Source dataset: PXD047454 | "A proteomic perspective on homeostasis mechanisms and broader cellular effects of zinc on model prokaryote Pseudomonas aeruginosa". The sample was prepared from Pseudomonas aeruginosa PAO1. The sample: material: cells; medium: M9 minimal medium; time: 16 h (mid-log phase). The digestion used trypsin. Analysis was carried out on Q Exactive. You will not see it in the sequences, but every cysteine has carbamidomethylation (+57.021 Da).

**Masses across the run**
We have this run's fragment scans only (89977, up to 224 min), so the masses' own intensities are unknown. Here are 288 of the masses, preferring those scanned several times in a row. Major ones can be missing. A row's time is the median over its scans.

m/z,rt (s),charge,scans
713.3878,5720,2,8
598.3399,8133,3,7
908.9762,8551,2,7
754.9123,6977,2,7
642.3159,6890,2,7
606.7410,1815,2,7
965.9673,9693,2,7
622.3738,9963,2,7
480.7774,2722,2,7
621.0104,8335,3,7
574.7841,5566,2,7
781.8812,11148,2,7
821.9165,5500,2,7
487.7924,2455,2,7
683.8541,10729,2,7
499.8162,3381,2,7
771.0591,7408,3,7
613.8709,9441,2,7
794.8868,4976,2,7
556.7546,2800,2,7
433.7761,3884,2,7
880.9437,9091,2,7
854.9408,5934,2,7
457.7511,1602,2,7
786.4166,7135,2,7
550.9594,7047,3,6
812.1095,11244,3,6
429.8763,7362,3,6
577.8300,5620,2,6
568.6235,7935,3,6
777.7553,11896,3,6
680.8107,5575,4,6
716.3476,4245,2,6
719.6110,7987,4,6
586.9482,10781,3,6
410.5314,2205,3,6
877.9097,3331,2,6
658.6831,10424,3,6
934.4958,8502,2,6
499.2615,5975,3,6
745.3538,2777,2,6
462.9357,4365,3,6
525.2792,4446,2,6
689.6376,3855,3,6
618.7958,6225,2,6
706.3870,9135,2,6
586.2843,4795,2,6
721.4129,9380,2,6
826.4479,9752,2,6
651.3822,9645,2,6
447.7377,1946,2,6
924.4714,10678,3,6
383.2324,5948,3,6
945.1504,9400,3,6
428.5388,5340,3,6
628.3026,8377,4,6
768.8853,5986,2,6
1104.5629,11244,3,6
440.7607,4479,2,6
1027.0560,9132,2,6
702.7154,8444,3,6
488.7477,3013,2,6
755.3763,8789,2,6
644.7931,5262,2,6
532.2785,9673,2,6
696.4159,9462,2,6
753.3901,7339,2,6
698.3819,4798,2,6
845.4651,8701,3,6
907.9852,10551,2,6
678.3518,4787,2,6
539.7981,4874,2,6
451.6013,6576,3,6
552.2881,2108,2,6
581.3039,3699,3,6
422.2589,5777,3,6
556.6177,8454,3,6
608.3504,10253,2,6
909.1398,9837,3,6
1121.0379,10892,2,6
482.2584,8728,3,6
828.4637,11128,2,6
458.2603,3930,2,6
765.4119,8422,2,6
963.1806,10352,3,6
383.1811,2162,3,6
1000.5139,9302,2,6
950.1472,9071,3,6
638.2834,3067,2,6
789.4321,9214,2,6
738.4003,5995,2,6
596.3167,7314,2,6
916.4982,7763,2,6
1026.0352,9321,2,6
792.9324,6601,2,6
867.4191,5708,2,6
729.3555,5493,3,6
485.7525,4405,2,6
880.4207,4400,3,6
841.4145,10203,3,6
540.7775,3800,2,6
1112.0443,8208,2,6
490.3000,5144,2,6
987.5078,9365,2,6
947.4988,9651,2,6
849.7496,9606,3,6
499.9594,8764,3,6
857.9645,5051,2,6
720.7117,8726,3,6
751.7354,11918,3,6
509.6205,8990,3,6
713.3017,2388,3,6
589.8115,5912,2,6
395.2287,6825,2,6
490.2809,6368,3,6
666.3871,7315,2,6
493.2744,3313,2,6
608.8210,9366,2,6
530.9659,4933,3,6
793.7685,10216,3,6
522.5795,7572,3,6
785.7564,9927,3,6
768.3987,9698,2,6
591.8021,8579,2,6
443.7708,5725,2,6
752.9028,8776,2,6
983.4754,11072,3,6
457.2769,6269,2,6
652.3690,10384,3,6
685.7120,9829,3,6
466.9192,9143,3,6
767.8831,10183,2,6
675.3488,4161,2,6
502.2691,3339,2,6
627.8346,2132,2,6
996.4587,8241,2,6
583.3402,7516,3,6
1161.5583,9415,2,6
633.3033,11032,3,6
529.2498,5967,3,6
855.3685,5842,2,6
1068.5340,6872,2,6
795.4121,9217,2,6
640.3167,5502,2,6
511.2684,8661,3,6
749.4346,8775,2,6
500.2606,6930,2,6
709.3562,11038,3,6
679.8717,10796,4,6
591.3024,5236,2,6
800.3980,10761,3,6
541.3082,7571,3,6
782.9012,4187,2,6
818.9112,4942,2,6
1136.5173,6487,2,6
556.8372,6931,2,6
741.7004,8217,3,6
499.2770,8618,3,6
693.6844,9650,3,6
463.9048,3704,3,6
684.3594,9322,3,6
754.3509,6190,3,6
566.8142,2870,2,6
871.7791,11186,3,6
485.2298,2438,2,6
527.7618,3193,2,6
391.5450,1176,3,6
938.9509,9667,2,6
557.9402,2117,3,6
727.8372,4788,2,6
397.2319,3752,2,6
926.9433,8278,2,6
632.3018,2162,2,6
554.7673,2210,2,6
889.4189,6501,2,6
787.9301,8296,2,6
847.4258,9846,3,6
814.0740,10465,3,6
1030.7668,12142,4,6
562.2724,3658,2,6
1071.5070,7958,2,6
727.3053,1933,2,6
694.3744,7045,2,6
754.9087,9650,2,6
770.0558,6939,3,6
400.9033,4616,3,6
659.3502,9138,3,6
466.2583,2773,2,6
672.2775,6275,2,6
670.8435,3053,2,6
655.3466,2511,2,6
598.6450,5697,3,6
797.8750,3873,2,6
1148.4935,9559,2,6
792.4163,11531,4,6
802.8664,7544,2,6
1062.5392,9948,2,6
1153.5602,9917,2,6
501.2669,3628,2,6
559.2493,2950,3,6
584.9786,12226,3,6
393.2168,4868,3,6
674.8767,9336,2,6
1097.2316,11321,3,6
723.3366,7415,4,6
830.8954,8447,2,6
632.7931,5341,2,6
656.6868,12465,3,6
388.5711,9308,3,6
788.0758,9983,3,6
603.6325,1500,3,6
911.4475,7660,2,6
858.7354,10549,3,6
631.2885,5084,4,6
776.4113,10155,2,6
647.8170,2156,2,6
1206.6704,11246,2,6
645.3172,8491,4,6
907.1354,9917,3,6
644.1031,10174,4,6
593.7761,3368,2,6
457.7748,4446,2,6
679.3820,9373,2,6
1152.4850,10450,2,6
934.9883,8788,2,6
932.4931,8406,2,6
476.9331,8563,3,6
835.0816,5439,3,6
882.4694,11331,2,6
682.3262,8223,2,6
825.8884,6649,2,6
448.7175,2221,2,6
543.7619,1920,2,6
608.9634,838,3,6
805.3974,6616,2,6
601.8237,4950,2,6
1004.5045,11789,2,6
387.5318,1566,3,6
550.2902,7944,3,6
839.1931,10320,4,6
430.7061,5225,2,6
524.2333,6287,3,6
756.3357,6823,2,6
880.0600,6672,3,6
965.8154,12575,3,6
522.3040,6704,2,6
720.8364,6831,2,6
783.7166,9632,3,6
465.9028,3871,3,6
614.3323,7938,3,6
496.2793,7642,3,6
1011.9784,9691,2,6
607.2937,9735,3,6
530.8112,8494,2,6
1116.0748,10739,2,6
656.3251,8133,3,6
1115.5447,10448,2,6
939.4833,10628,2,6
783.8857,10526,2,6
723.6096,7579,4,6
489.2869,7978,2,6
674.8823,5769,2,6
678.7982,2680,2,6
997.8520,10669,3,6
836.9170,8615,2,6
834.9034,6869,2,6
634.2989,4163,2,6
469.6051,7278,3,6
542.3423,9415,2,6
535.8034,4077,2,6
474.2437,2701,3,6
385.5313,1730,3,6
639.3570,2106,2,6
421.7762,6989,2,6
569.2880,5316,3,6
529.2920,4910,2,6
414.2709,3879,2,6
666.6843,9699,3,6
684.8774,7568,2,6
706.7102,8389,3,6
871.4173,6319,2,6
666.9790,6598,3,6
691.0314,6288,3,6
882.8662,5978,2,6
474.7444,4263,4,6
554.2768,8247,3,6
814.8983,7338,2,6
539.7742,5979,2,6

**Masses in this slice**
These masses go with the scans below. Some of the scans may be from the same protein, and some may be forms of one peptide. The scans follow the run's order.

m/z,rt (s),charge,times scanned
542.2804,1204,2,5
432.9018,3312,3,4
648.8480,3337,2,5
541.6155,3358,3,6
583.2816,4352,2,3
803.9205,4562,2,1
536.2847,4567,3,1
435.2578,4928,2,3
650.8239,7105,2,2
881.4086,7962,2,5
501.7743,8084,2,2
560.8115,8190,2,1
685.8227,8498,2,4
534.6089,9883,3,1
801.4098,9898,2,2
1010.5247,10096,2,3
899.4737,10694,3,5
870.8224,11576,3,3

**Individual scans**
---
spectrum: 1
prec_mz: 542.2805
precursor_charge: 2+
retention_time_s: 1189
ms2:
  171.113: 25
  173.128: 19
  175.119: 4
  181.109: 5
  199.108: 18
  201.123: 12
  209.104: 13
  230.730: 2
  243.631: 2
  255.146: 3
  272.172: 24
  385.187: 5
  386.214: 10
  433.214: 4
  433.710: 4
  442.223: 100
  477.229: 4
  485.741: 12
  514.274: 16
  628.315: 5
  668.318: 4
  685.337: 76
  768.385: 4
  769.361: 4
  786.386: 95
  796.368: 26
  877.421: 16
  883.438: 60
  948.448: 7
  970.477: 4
Fragment ions: 175.119 [y1] | 272.172 [y2] | 386.214 [y3] | 514.274 [y4] | 628.315 [y5] | 685.337 [y6] | 786.386 [y7] | 883.438 [y8] | 442.223 [y8²⁺] | 970.477 [y9] | 485.741 [y9²⁺] | 201.123 [b2] | 255.146 [y2-NH3] | 769.361 [y7-NH3] | 385.187 [y7-NH3²⁺] | 433.214 [y8-H2O²⁺] | 433.710 [y8-NH3²⁺] | 477.229 [y9-NH3²⁺] | 173.128 [a2] | 171.113 [internal PT-CO] | 199.108 [internal PT]
ID: LSPTGNQNPR
Reliability: 0.99
Protein: Polyphosphate kinase (ppk, P0DP44)

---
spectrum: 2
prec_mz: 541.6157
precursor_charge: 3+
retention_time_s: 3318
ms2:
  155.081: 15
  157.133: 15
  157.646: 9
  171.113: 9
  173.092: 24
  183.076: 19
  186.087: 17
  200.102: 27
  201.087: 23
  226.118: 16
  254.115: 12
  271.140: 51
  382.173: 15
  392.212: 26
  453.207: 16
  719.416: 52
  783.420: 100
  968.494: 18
Fragment ions: 783.420 [y7] | 392.212 [y7²⁺] | 968.494 [y9] | 201.087 [b2] | 719.416 [y7-CH4SO] | 183.076 [b2-H2O] | 254.115 [b3-H2O] | 382.173 [b4-H2O] | 453.207 [b5-H2O] | 173.092 [a2] | 171.113 [internal LG] | 186.087 [internal GQ] | 200.102 [internal AQ] | 226.118 [internal QP] | 271.140 [internal AAQ]
ID: EAAQAALGQPAHIM[+15.9949]AK
Reliability: 0.60
Other possibilities: something unlisted (prob. 0.40)
Protein: Polyphosphate kinase (ppk, P0DP44), if the peptide is right

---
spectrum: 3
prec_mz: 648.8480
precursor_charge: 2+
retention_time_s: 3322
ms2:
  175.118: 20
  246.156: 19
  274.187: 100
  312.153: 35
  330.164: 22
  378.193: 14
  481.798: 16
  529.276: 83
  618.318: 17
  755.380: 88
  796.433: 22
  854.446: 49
Fragment ions: 175.118 [y1] | 618.318 [y5] | 755.380 [y6] | 378.193 [y6²⁺] | 854.446 [y7] | 330.164 [b3] | 312.153 [b3-H2O]
ID: ISELVHEQVSR
Reliability: 0.99
Protein: Polyphosphate kinase (ppk, P0DP44)

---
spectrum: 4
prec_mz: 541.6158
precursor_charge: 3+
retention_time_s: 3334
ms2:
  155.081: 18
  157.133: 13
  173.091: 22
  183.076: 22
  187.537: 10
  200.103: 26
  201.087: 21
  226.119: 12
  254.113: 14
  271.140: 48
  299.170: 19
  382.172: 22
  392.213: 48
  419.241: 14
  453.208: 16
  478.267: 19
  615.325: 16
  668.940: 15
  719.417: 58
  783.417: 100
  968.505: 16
Fragment ions: 478.267 [y4] | 615.325 [y5] | 783.417 [y7] | 392.213 [y7²⁺] | 968.505 [y9] | 201.087 [b2] | 719.417 [y7-CH4SO] | 183.076 [b2-H2O] | 254.113 [b3-H2O] | 382.172 [b4-H2O] | 453.208 [b5-H2O] | 173.091 [a2] | 200.103 [internal AQ] | 226.119 [internal QP] | 271.140 [internal AAQ] | 299.170 [internal LGQ] | 419.241 [internal PAHI]
ID: EAAQAALGQPAHIM[+15.9949]AK
Reliability: 0.90
Protein: Polyphosphate kinase (ppk, P0DP44)

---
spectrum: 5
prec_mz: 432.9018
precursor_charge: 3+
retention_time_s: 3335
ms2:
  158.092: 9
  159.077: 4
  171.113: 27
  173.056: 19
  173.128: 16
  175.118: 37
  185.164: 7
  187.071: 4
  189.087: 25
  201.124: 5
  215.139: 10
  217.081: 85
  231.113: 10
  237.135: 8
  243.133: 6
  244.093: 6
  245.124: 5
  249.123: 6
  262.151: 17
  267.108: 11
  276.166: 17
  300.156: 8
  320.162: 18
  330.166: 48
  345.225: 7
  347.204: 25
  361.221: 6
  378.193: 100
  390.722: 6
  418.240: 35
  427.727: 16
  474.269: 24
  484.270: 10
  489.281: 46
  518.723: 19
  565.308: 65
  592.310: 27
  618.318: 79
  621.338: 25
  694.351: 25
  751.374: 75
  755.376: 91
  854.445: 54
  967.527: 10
Same neutral mass as scan 3, in a different charge state and at about the same time. The peaks in common include scan 3's b3, y1, y5, y6, y6²⁺ and y7.
Fragment ions: 175.118 [y1] | 262.151 [y2] | 361.221 [y3] | 489.281 [y4] | 618.318 [y5] | 755.376 [y6] | 378.193 [y6²⁺] | 854.445 [y7] | 427.727 [y7²⁺] | 967.527 [y8] | 484.270 [y8²⁺] | 592.310 [y10²⁺] | 201.124 [b2] | 330.166 [b3] | 158.092 [y1-NH3] | 245.124 [y2-NH3] | 173.128 [a2] | 189.087 [internal SE-CO] | 215.139 [internal EL-CO] | 217.081 [internal SE] | 237.135 [internal VH] | 243.133 [internal EL] | 267.108 [internal HE]
ID: ISELVHEQVSR
Reliability: 0.99
Protein: Polyphosphate kinase (ppk, P0DP44)
Further peaks fit a co-eluting peptide: LGEFAATR/2 at m/z 432.73, with 171.113 [b2] | 276.166 [y2] | 300.156 [b3] | 347.204 [y3] | 418.240 [y4] | 565.308 [y5] | 694.351 [y6] | 751.374 [y7]

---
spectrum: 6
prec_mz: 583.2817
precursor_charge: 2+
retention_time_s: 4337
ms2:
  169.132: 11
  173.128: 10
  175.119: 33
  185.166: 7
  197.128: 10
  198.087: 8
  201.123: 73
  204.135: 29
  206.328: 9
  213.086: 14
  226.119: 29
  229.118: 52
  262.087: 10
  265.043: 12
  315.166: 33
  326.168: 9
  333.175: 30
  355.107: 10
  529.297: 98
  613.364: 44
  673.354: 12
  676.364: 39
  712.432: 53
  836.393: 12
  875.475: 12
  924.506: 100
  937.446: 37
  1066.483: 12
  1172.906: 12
Fragment ions: 204.135 [y2] | 333.175 [y3] | 529.297 [y5] | 676.364 [y6] | 836.393 [y7] | 937.446 [y8] | 1066.483 [y9] | 229.118 [b2] | 315.166 [y3-H2O] | 201.123 [a2] | 169.132 [internal PV-CO] | 197.128 [internal PV] | 262.087 [internal TC] | 326.168 [internal PVE]
ID: VETCFPVEGK
Reliability: 0.99
Protein: Polyphosphate kinase (ppk, P0DP44)

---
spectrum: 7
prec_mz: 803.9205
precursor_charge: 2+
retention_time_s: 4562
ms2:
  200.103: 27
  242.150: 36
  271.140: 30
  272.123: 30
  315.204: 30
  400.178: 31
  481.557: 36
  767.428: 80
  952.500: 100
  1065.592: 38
Fragment ions: 767.428 [y7] | 952.500 [y9] | 1065.592 [y10] | 272.123 [b3] | 400.178 [b4] | 200.103 [internal AQ] | 242.150 [internal ALG] | 271.140 [internal AAQ]
ID: EAAQAALGQPAHIMAK
Reliability: 0.90
Protein: Polyphosphate kinase (ppk, P0DP44)

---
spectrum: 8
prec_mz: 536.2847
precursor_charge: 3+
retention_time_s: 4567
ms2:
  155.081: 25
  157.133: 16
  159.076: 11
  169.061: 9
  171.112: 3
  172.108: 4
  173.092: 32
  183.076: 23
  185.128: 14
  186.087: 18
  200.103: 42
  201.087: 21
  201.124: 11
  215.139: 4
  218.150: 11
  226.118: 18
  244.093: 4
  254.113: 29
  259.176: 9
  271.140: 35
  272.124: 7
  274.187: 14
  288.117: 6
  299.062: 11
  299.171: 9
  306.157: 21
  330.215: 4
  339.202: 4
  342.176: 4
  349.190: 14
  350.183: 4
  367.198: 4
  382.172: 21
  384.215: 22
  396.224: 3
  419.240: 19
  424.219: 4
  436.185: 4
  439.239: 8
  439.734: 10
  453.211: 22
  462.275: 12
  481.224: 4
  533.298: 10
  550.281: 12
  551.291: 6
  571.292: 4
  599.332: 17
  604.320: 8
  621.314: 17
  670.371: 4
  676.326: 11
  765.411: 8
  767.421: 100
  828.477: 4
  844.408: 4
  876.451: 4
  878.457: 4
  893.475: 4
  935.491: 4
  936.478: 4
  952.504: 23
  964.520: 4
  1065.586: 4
Same neutral mass as scan 7, in a different charge state and at about the same time. Recurring here: that scan's b3, y7, y9 and y10.
Fragment ions: 218.150 [y2] | 349.190 [y3] | 462.275 [y4] | 599.332 [y5] | 670.371 [y6] | 767.421 [y7] | 384.215 [y7²⁺] | 952.504 [y9] | 1065.586 [y10] | 533.298 [y10²⁺] | 201.087 [b2] | 272.124 [b3] | 201.124 [y2-NH3] | 878.457 [y8-NH3] | 439.734 [y8-NH3²⁺] | 183.076 [b2-H2O] | 254.113 [b3-H2O] | 382.172 [b4-H2O] | 453.211 [b5-H2O] | 621.314 [b13-NH3²⁺] | 173.092 [a2] | 157.133 [internal AL-CO] | 171.112 [internal LG] | 172.108 [internal AQ-CO] | 185.128 [internal AL] | 186.087 [internal GQ] | 200.103 [internal AQ] | 226.118 [internal QP] | 271.140 [internal AAQ] | 299.171 [internal LGQ] | 306.157 [internal PAH] | 342.176 [internal AAQA] | 396.224 [internal LGQP] | 419.240 [internal PAHI] | 550.281 [internal PAHIM]
ID: EAAQAALGQPAHIMAK
Reliability: 0.99
Protein: Polyphosphate kinase (ppk, P0DP44)

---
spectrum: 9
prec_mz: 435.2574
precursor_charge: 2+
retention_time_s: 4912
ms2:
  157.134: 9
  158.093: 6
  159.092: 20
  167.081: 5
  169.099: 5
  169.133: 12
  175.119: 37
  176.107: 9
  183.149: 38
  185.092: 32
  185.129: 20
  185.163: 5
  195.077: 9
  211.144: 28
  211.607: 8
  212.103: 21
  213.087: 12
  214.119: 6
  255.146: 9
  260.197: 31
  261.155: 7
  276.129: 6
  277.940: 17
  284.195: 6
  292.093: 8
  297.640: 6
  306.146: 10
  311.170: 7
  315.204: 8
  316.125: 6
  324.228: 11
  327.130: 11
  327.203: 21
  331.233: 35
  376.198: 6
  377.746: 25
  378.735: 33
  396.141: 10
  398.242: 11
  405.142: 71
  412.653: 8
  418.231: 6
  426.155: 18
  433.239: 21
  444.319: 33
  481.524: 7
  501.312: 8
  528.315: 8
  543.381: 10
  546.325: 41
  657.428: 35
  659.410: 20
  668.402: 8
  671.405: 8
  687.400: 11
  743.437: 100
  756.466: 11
Fragment ions: 260.197 [y2] | 331.233 [y3] | 444.319 [y4] | 543.381 [y5] | 657.428 [y6] | 377.746 [y7²⁺] | 213.087 [b2] | 327.130 [b3] | 195.077 [b2-H2O] | 185.092 [a2] | 284.195 [internal VLA] | 311.170 [internal PNV] | 327.203 [internal NVL] | 398.242 [internal NVLA]
ID: DPNVLAIK
Reliability: 0.99
Protein: Polyphosphate kinase (ppk, P0DP44)

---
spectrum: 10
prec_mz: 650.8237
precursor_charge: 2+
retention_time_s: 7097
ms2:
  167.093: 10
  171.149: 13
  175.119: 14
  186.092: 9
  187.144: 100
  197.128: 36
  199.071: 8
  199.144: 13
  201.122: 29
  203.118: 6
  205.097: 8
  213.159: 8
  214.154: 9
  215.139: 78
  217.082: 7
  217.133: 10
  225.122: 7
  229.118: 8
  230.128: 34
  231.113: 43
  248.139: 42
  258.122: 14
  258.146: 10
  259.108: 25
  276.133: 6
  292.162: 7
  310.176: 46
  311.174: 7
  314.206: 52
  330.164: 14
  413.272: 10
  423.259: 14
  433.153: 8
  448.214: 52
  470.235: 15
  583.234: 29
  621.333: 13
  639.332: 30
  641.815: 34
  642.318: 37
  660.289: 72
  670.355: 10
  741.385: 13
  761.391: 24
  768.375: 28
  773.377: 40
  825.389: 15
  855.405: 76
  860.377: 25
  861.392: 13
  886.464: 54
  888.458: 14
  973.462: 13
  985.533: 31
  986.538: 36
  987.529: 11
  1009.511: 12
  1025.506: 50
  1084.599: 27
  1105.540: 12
Fragment ions: 310.176 [y2] | 423.259 [y3] | 639.332 [y5] | 768.375 [y6] | 855.405 [y7] | 1025.506 [y9] | 276.133 [b2] | 292.162 [y2-H2O] | 258.122 [b2-H2O] | 259.108 [b2-NH3] | 860.377 [b8-H2O] | 973.462 [b9-H2O] | 248.139 [a2] | 641.815 [p-H2O²⁺] | 258.146 [internal GLS] | 330.164 [internal LSE] | 433.153 [internal SESE] | 642.318 [p-H2O²⁺ 13C]
ID: QFGLSESELYK
Reliability: 0.99
Protein: Polyphosphate kinase (ppk, P0DP44)
Further peaks fit a co-eluting peptide: TIVVILPDSGER/2 at m/z 649.87, with 175.119 [y1] | 215.139 [b2] | 314.206 [b3] | 413.272 [b4] | 448.214 [y4] | 660.289 [y6] | 773.377 [y7] | 886.464 [y8] | 985.533 [y9] | 1084.599 [y10]

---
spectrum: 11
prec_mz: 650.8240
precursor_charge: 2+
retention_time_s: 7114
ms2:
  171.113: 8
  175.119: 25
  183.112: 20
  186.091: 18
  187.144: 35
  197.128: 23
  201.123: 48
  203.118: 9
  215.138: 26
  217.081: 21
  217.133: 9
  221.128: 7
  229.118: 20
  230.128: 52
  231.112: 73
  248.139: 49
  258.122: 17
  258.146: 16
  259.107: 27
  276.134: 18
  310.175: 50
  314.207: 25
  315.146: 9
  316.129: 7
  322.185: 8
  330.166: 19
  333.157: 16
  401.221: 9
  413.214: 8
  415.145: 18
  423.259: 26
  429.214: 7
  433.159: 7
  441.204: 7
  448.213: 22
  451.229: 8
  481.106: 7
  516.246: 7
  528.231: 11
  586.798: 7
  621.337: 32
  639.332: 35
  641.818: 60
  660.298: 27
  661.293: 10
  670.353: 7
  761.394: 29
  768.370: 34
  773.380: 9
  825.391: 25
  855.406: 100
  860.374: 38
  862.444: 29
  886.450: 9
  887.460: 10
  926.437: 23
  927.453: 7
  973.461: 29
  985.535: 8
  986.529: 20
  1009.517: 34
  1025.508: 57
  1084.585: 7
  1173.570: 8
The same precursor as scan 10 and at about the same time. The peaks in common include scan 10's b2, y2, y3, y5, y6, y7 and y9.
Fragment ions: 310.175 [y2] | 423.259 [y3] | 639.332 [y5] | 768.370 [y6] | 855.406 [y7] | 1025.508 [y9] | 586.798 [y10²⁺] | 276.134 [b2] | 333.157 [b3] | 258.122 [b2-H2O] | 259.107 [b2-NH3] | 315.146 [b3-H2O] | 316.129 [b3-NH3] | 429.214 [b4-NH3] | 516.246 [b5-NH3] | 860.374 [b8-H2O] | 973.461 [b9-H2O] | 248.139 [a2] | 641.818 [p-H2O²⁺] | 171.113 [internal GL] | 183.112 [internal LS-H2O] | 201.123 [internal LS] | 217.081 [internal SE] | 258.146 [internal GLS] | 330.166 [internal LSE] | 433.159 [internal SESE]
ID: QFGLSESELYK
Reliability: 0.99
Protein: Polyphosphate kinase (ppk, P0DP44)
Further peaks fit a co-eluting peptide: TIVVILPDSGER/2 at m/z 649.87, with 175.119 [y1] | 215.138 [b2] | 314.207 [b3] | 448.213 [y4] | 660.298 [y6] | 773.380 [y7] | 985.535 [y9]

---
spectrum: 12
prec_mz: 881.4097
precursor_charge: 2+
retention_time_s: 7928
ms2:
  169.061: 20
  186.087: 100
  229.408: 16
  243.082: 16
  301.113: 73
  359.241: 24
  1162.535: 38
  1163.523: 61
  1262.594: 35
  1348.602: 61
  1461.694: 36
Fragment ions: 359.241 [y3] | 1162.535 [y10] | 1348.602 [y12] | 1461.694 [y13] | 186.087 [b2] | 301.113 [b3] | 169.061 [b2-NH3]
ID: NADLSVDTEDVEDLAR
Reliability: 0.90
Protein: Polyphosphate kinase (ppk, P0DP44)

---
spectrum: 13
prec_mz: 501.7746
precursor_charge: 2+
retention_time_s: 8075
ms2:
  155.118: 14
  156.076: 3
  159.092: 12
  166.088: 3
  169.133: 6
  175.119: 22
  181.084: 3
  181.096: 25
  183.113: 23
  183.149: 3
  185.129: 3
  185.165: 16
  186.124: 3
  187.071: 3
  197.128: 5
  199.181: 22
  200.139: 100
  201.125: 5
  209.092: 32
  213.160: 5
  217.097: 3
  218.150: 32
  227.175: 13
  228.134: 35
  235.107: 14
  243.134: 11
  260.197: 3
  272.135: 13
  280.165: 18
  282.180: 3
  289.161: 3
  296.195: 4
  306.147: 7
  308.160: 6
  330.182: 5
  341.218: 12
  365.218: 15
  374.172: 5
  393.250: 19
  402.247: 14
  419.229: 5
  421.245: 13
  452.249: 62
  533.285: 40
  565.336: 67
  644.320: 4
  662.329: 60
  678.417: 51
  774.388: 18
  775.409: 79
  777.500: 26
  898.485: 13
Fragment ions: 175.119 [y1] | 289.161 [y2] | 402.247 [y3] | 533.285 [y4] | 662.329 [y5] | 775.409 [y6] | 228.134 [b2] | 341.218 [b3] | 272.135 [y2-NH3] | 644.320 [y5-H2O] | 452.249 [b4-H2O] | 200.139 [a2] | 199.181 [internal LL-CO] | 227.175 [internal LL] | 243.134 [internal LE] | 374.172 [internal LEM]
ID: NLLEMINR
Reliability: 0.99
Protein: Polyphosphate kinase (ppk, P0DP44)

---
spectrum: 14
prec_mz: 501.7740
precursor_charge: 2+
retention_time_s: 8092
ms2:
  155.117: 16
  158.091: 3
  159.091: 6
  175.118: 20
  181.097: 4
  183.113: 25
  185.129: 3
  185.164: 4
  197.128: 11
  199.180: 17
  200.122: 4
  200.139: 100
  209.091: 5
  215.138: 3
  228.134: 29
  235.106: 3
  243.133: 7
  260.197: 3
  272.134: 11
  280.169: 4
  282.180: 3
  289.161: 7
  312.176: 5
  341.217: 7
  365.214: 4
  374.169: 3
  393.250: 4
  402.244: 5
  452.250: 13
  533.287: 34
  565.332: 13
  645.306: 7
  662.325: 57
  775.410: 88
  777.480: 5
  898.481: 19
The same precursor as scan 13 and at about the same time. Recurring here: scan 13's b2, b3, y1, y2, y3, y4, y5 and y6.
Fragment ions: 175.118 [y1] | 289.161 [y2] | 402.244 [y3] | 533.287 [y4] | 662.325 [y5] | 775.410 [y6] | 228.134 [b2] | 341.217 [b3] | 158.091 [y1-NH3] | 272.134 [y2-NH3] | 645.306 [y5-NH3] | 452.250 [b4-H2O] | 200.139 [a2] | 215.138 [internal LE-CO] | 243.133 [internal LE]
ID: NLLEMINR
Reliability: 0.99
Protein: Polyphosphate kinase (ppk, P0DP44)

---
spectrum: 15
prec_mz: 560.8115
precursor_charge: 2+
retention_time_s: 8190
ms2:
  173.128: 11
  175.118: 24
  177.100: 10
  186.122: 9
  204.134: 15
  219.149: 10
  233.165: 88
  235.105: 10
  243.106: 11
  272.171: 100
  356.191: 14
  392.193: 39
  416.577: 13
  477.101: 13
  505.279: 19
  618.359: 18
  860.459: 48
Fragment ions: 204.134 [y2] | 392.193 [y4] | 505.279 [y5] | 618.359 [y6] | 860.459 [y8] | 186.122 [y2-H2O] | 233.165 [a2] | 243.106 [internal NQ] | 356.191 [internal NQL]
ID: LFNQLIGMGK
Reliability: 0.99
Protein: Polyphosphate kinase (ppk, P0DP44)

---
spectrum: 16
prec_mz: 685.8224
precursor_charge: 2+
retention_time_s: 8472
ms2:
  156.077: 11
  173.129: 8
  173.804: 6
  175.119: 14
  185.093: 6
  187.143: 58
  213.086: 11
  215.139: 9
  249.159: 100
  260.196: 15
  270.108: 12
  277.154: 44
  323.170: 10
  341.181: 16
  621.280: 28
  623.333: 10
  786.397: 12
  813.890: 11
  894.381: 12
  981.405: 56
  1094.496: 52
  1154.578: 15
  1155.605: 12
Fragment ions: 175.119 [y1] | 621.280 [y4] | 894.381 [y7] | 981.405 [y8] | 1094.496 [y9] | 277.154 [b2] | 249.159 [a2]
ID: LYLSSADWMER
Reliability: 0.99
Protein: Polyphosphate kinase (ppk, P0DP44)

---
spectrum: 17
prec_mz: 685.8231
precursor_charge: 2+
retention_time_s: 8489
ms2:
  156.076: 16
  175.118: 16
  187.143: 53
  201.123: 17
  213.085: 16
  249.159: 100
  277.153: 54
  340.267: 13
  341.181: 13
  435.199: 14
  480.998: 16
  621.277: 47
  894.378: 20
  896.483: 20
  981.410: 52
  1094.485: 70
Same precursor as scan 16 and at about the same time. Recurring here: that scan's b2, y1, y4, y7, y8 and y9.
Fragment ions: 175.118 [y1] | 435.199 [y3] | 621.277 [y4] | 894.378 [y7] | 981.410 [y8] | 1094.485 [y9] | 277.153 [b2] | 249.159 [a2] | 201.123 [internal LS]
ID: LYLSSADWMER
Reliability: 0.99
Protein: Polyphosphate kinase (ppk, P0DP44)

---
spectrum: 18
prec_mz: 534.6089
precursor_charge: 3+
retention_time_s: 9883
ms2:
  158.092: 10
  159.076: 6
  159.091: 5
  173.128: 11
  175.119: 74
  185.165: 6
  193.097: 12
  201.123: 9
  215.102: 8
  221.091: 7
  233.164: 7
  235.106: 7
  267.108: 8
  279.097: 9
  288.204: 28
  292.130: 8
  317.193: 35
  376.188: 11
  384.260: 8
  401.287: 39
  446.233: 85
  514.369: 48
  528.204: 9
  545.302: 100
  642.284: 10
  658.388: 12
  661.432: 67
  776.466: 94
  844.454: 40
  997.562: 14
Fragment ions: 175.119 [y1] | 317.193 [y3] | 446.233 [y4] | 545.302 [y5] | 658.388 [y6] | 844.454 [y8] | 158.092 [y1-NH3] | 528.204 [b6-H2O] | 215.102 [internal VD]
ID: SGANSEIVDALVEAAR
Reliability: 0.90
Protein: Polyphosphate kinase (ppk, P0DP44)
Further peaks fit a co-eluting peptide: AGYDFLLLR/2 at m/z 534.30, with 288.204 [y2] | 292.130 [b3] | 401.287 [y3] | 514.369 [y4] | 776.466 [y6]

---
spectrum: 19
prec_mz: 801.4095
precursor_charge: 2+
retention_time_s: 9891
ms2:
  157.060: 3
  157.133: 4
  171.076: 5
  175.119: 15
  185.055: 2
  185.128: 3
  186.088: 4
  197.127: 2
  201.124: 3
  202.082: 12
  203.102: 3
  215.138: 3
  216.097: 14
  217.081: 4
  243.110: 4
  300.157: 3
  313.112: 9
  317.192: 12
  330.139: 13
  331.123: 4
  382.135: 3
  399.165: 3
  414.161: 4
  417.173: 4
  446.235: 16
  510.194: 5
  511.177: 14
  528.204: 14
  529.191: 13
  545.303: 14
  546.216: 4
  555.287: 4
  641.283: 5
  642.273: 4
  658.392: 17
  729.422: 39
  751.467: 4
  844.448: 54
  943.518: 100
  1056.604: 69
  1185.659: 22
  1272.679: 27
The same neutral mass as scan 18, at another charge and at about the same time. The peaks in common include that scan's y1, y3, y4, y5, y6 and y8.
Fragment ions: 175.119 [y1] | 317.192 [y3] | 446.235 [y4] | 545.303 [y5] | 658.392 [y6] | 729.422 [y7] | 844.448 [y8] | 943.518 [y9] | 1056.604 [y10] | 1185.659 [y11] | 1272.679 [y12] | 216.097 [b3] | 330.139 [b4] | 417.173 [b5] | 546.216 [b6] | 313.112 [b4-NH3] | 399.165 [b5-H2O] | 528.204 [b6-H2O] | 529.191 [b6-NH3] | 641.283 [b7-H2O] | 642.273 [b7-NH3] | 157.133 [internal AL-CO] | 185.128 [internal AL] | 186.088 [internal AN] | 202.082 [internal NS] | 217.081 [internal SE] | 243.110 [internal GAN] | 300.157 [internal DAL] | 331.123 [internal NSE]
ID: SGANSEIVDALVEAAR
Reliability: 0.99
Protein: Polyphosphate kinase (ppk, P0DP44)

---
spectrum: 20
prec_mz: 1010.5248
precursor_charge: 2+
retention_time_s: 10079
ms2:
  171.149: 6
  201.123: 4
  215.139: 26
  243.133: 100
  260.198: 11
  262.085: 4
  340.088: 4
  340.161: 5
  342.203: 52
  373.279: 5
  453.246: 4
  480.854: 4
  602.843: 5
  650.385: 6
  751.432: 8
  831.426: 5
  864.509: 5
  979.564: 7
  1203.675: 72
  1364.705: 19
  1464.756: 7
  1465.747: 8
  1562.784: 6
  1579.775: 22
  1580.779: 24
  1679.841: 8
Fragment ions: 260.198 [y2] | 373.279 [y3] | 650.385 [y5] | 751.432 [y6] | 864.509 [y7] | 1203.675 [y10] | 1464.756 [y12] | 1579.775 [y13] | 243.133 [b2] | 342.203 [b3] | 831.426 [y14-NH3²⁺] | 215.139 [a2] | 262.085 [internal TC] | 340.161 [internal PQN] | 453.246 [internal PQNL] | 1465.747 [y12 13C] | 1580.779 [y13 13C]
ID: LEVVDTCPQNLTNYLLK
Reliability: 0.99
Protein: Polyphosphate kinase (ppk, P0DP44)

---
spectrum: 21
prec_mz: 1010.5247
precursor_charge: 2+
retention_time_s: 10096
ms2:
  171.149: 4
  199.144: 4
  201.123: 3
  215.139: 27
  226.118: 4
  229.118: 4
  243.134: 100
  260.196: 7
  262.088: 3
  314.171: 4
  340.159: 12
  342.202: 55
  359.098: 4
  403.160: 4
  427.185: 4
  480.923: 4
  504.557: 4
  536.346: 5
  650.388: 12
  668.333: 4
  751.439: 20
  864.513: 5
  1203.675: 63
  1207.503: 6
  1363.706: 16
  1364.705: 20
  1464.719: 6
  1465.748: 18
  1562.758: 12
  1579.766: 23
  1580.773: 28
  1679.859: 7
Same precursor as scan 20 and at about the same time. Shared peaks include that scan's b2, b3, y2, y5, y6, y7, y10 and y13.
Fragment ions: 260.196 [y2] | 536.346 [y4] | 650.388 [y5] | 751.439 [y6] | 864.513 [y7] | 1203.675 [y10] | 1363.706 [y11] | 1579.766 [y13] | 243.134 [b2] | 342.202 [b3] | 1562.758 [y13-NH3] | 215.139 [a2] | 171.149 [internal VV-CO] | 199.144 [internal VV] | 201.123 [internal EV-CO] | 226.118 [internal PQ] | 229.118 [internal EV] | 314.171 [internal VVD] | 340.159 [internal PQN] | 668.333 [internal PQNLTN] | 1364.705 [y11 13C] | 1580.773 [y13 13C]
ID: LEVVDTCPQNLTNYLLK
Reliability: 0.99
Protein: Polyphosphate kinase (ppk, P0DP44)

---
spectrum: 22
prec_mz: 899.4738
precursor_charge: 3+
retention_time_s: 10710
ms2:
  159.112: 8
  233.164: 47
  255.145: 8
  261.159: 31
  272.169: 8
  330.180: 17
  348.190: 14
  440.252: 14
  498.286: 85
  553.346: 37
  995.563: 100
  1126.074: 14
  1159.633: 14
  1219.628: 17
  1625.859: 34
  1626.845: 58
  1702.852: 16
Fragment ions: 272.169 [y2] | 553.346 [y5] | 995.563 [y9] | 498.286 [y9²⁺] | 1625.859 [y14] | 261.159 [b2] | 348.190 [b3] | 255.145 [y2-NH3] | 330.180 [b3-H2O] | 233.164 [a2]
ID: LFSVTGLESHPELQYPPFTPAIPR
Reliability: 0.90
Protein: Polyphosphate kinase (ppk, P0DP44)

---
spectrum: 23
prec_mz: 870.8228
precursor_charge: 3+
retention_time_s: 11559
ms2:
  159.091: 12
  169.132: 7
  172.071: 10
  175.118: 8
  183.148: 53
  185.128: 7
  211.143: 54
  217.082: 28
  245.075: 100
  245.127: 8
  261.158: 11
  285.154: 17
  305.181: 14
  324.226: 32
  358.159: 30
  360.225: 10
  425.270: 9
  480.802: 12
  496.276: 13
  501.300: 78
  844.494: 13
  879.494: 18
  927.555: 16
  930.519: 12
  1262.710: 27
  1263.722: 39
Fragment ions: 261.158 [y2] | 360.225 [y3] | 927.555 [y8] | 1262.710 [y11] | 879.494 [y16²⁺] | 245.075 [b2] | 358.159 [b3] | 217.082 [a2] | 324.226 [internal PII] | 425.270 [internal PIIT] | 496.276 [internal PIGLD] | 1263.722 [y11 13C]
ID: DEIAPIITPIGLDPTHPFPLLVNK
Reliability: 0.90
Protein: Polyphosphate kinase (ppk, P0DP44)

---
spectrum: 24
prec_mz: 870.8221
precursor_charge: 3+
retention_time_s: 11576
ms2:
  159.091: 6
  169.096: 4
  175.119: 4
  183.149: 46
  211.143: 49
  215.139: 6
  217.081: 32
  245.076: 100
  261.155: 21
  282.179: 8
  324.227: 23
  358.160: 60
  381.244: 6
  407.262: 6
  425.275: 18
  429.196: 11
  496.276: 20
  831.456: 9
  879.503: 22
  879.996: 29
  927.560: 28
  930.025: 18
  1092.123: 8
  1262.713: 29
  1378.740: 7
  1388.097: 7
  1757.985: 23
Same precursor as scan 23 and at about the same time. Recurring here: that scan's b2, b3, y2, y8, y11 and y16²⁺.
Fragment ions: 261.155 [y2] | 927.560 [y8] | 1262.713 [y11] | 1757.985 [y16] | 879.503 [y16²⁺] | 930.025 [y17²⁺] | 245.076 [b2] | 358.160 [b3] | 429.196 [b4] | 217.081 [a2] | 169.096 [internal AP] | 183.149 [internal PI-CO] | 211.143 [internal PI] | 215.139 [internal IT] | 282.179 [internal IAP] | 324.227 [internal PII] | 425.275 [internal PIIT] | 496.276 [internal PIGLD]
ID: DEIAPIITPIGLDPTHPFPLLVNK
Reliability: 0.90
Protein: Polyphosphate kinase (ppk, P0DP44)

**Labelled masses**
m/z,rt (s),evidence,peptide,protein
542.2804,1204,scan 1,LSPTGNQNPR,ppk
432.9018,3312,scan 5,ISELVHEQVSR,ppk
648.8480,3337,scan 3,ISELVHEQVSR,ppk
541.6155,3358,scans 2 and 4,EAAQAALGQPAHIM[+15.9949]AK,ppk
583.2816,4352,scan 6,VETCFPVEGK,ppk
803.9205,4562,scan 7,EAAQAALGQPAHIMAK,ppk
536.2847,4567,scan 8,EAAQAALGQPAHIMAK,ppk
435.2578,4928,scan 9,DPNVLAIK,ppk
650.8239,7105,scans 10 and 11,QFGLSESELYK,ppk
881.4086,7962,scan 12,NADLSVDTEDVEDLAR,ppk
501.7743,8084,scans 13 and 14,NLLEMINR,ppk
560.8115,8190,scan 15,LFNQLIGMGK,ppk
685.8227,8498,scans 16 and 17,LYLSSADWMER,ppk
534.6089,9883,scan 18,SGANSEIVDALVEAAR,ppk
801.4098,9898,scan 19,SGANSEIVDALVEAAR,ppk
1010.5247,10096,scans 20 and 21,LEVVDTCPQNLTNYLLK,ppk
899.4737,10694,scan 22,LFSVTGLESHPELQYPPFTPAIPR,ppk
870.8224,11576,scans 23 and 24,DEIAPIITPIGLDPTHPFPLLVNK,ppk

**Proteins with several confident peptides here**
- Scans 1, 3, 4, 5, 6, 7, 8, 9, 10, 11, 12, 13, 14, 15, 16, 17, 18, 19, 20, 21, 22, 23 and 24: 14 peptides of Polyphosphate kinase (ppk, P0DP44). These scans cover residues 82-92, 132-155, 232-247, 264-291, 301-324, 363-370, 376-391, 487-496, 513-536, 606-616, 622-631 and 663-672 of its 690 residues. Scan 2 may belong here too.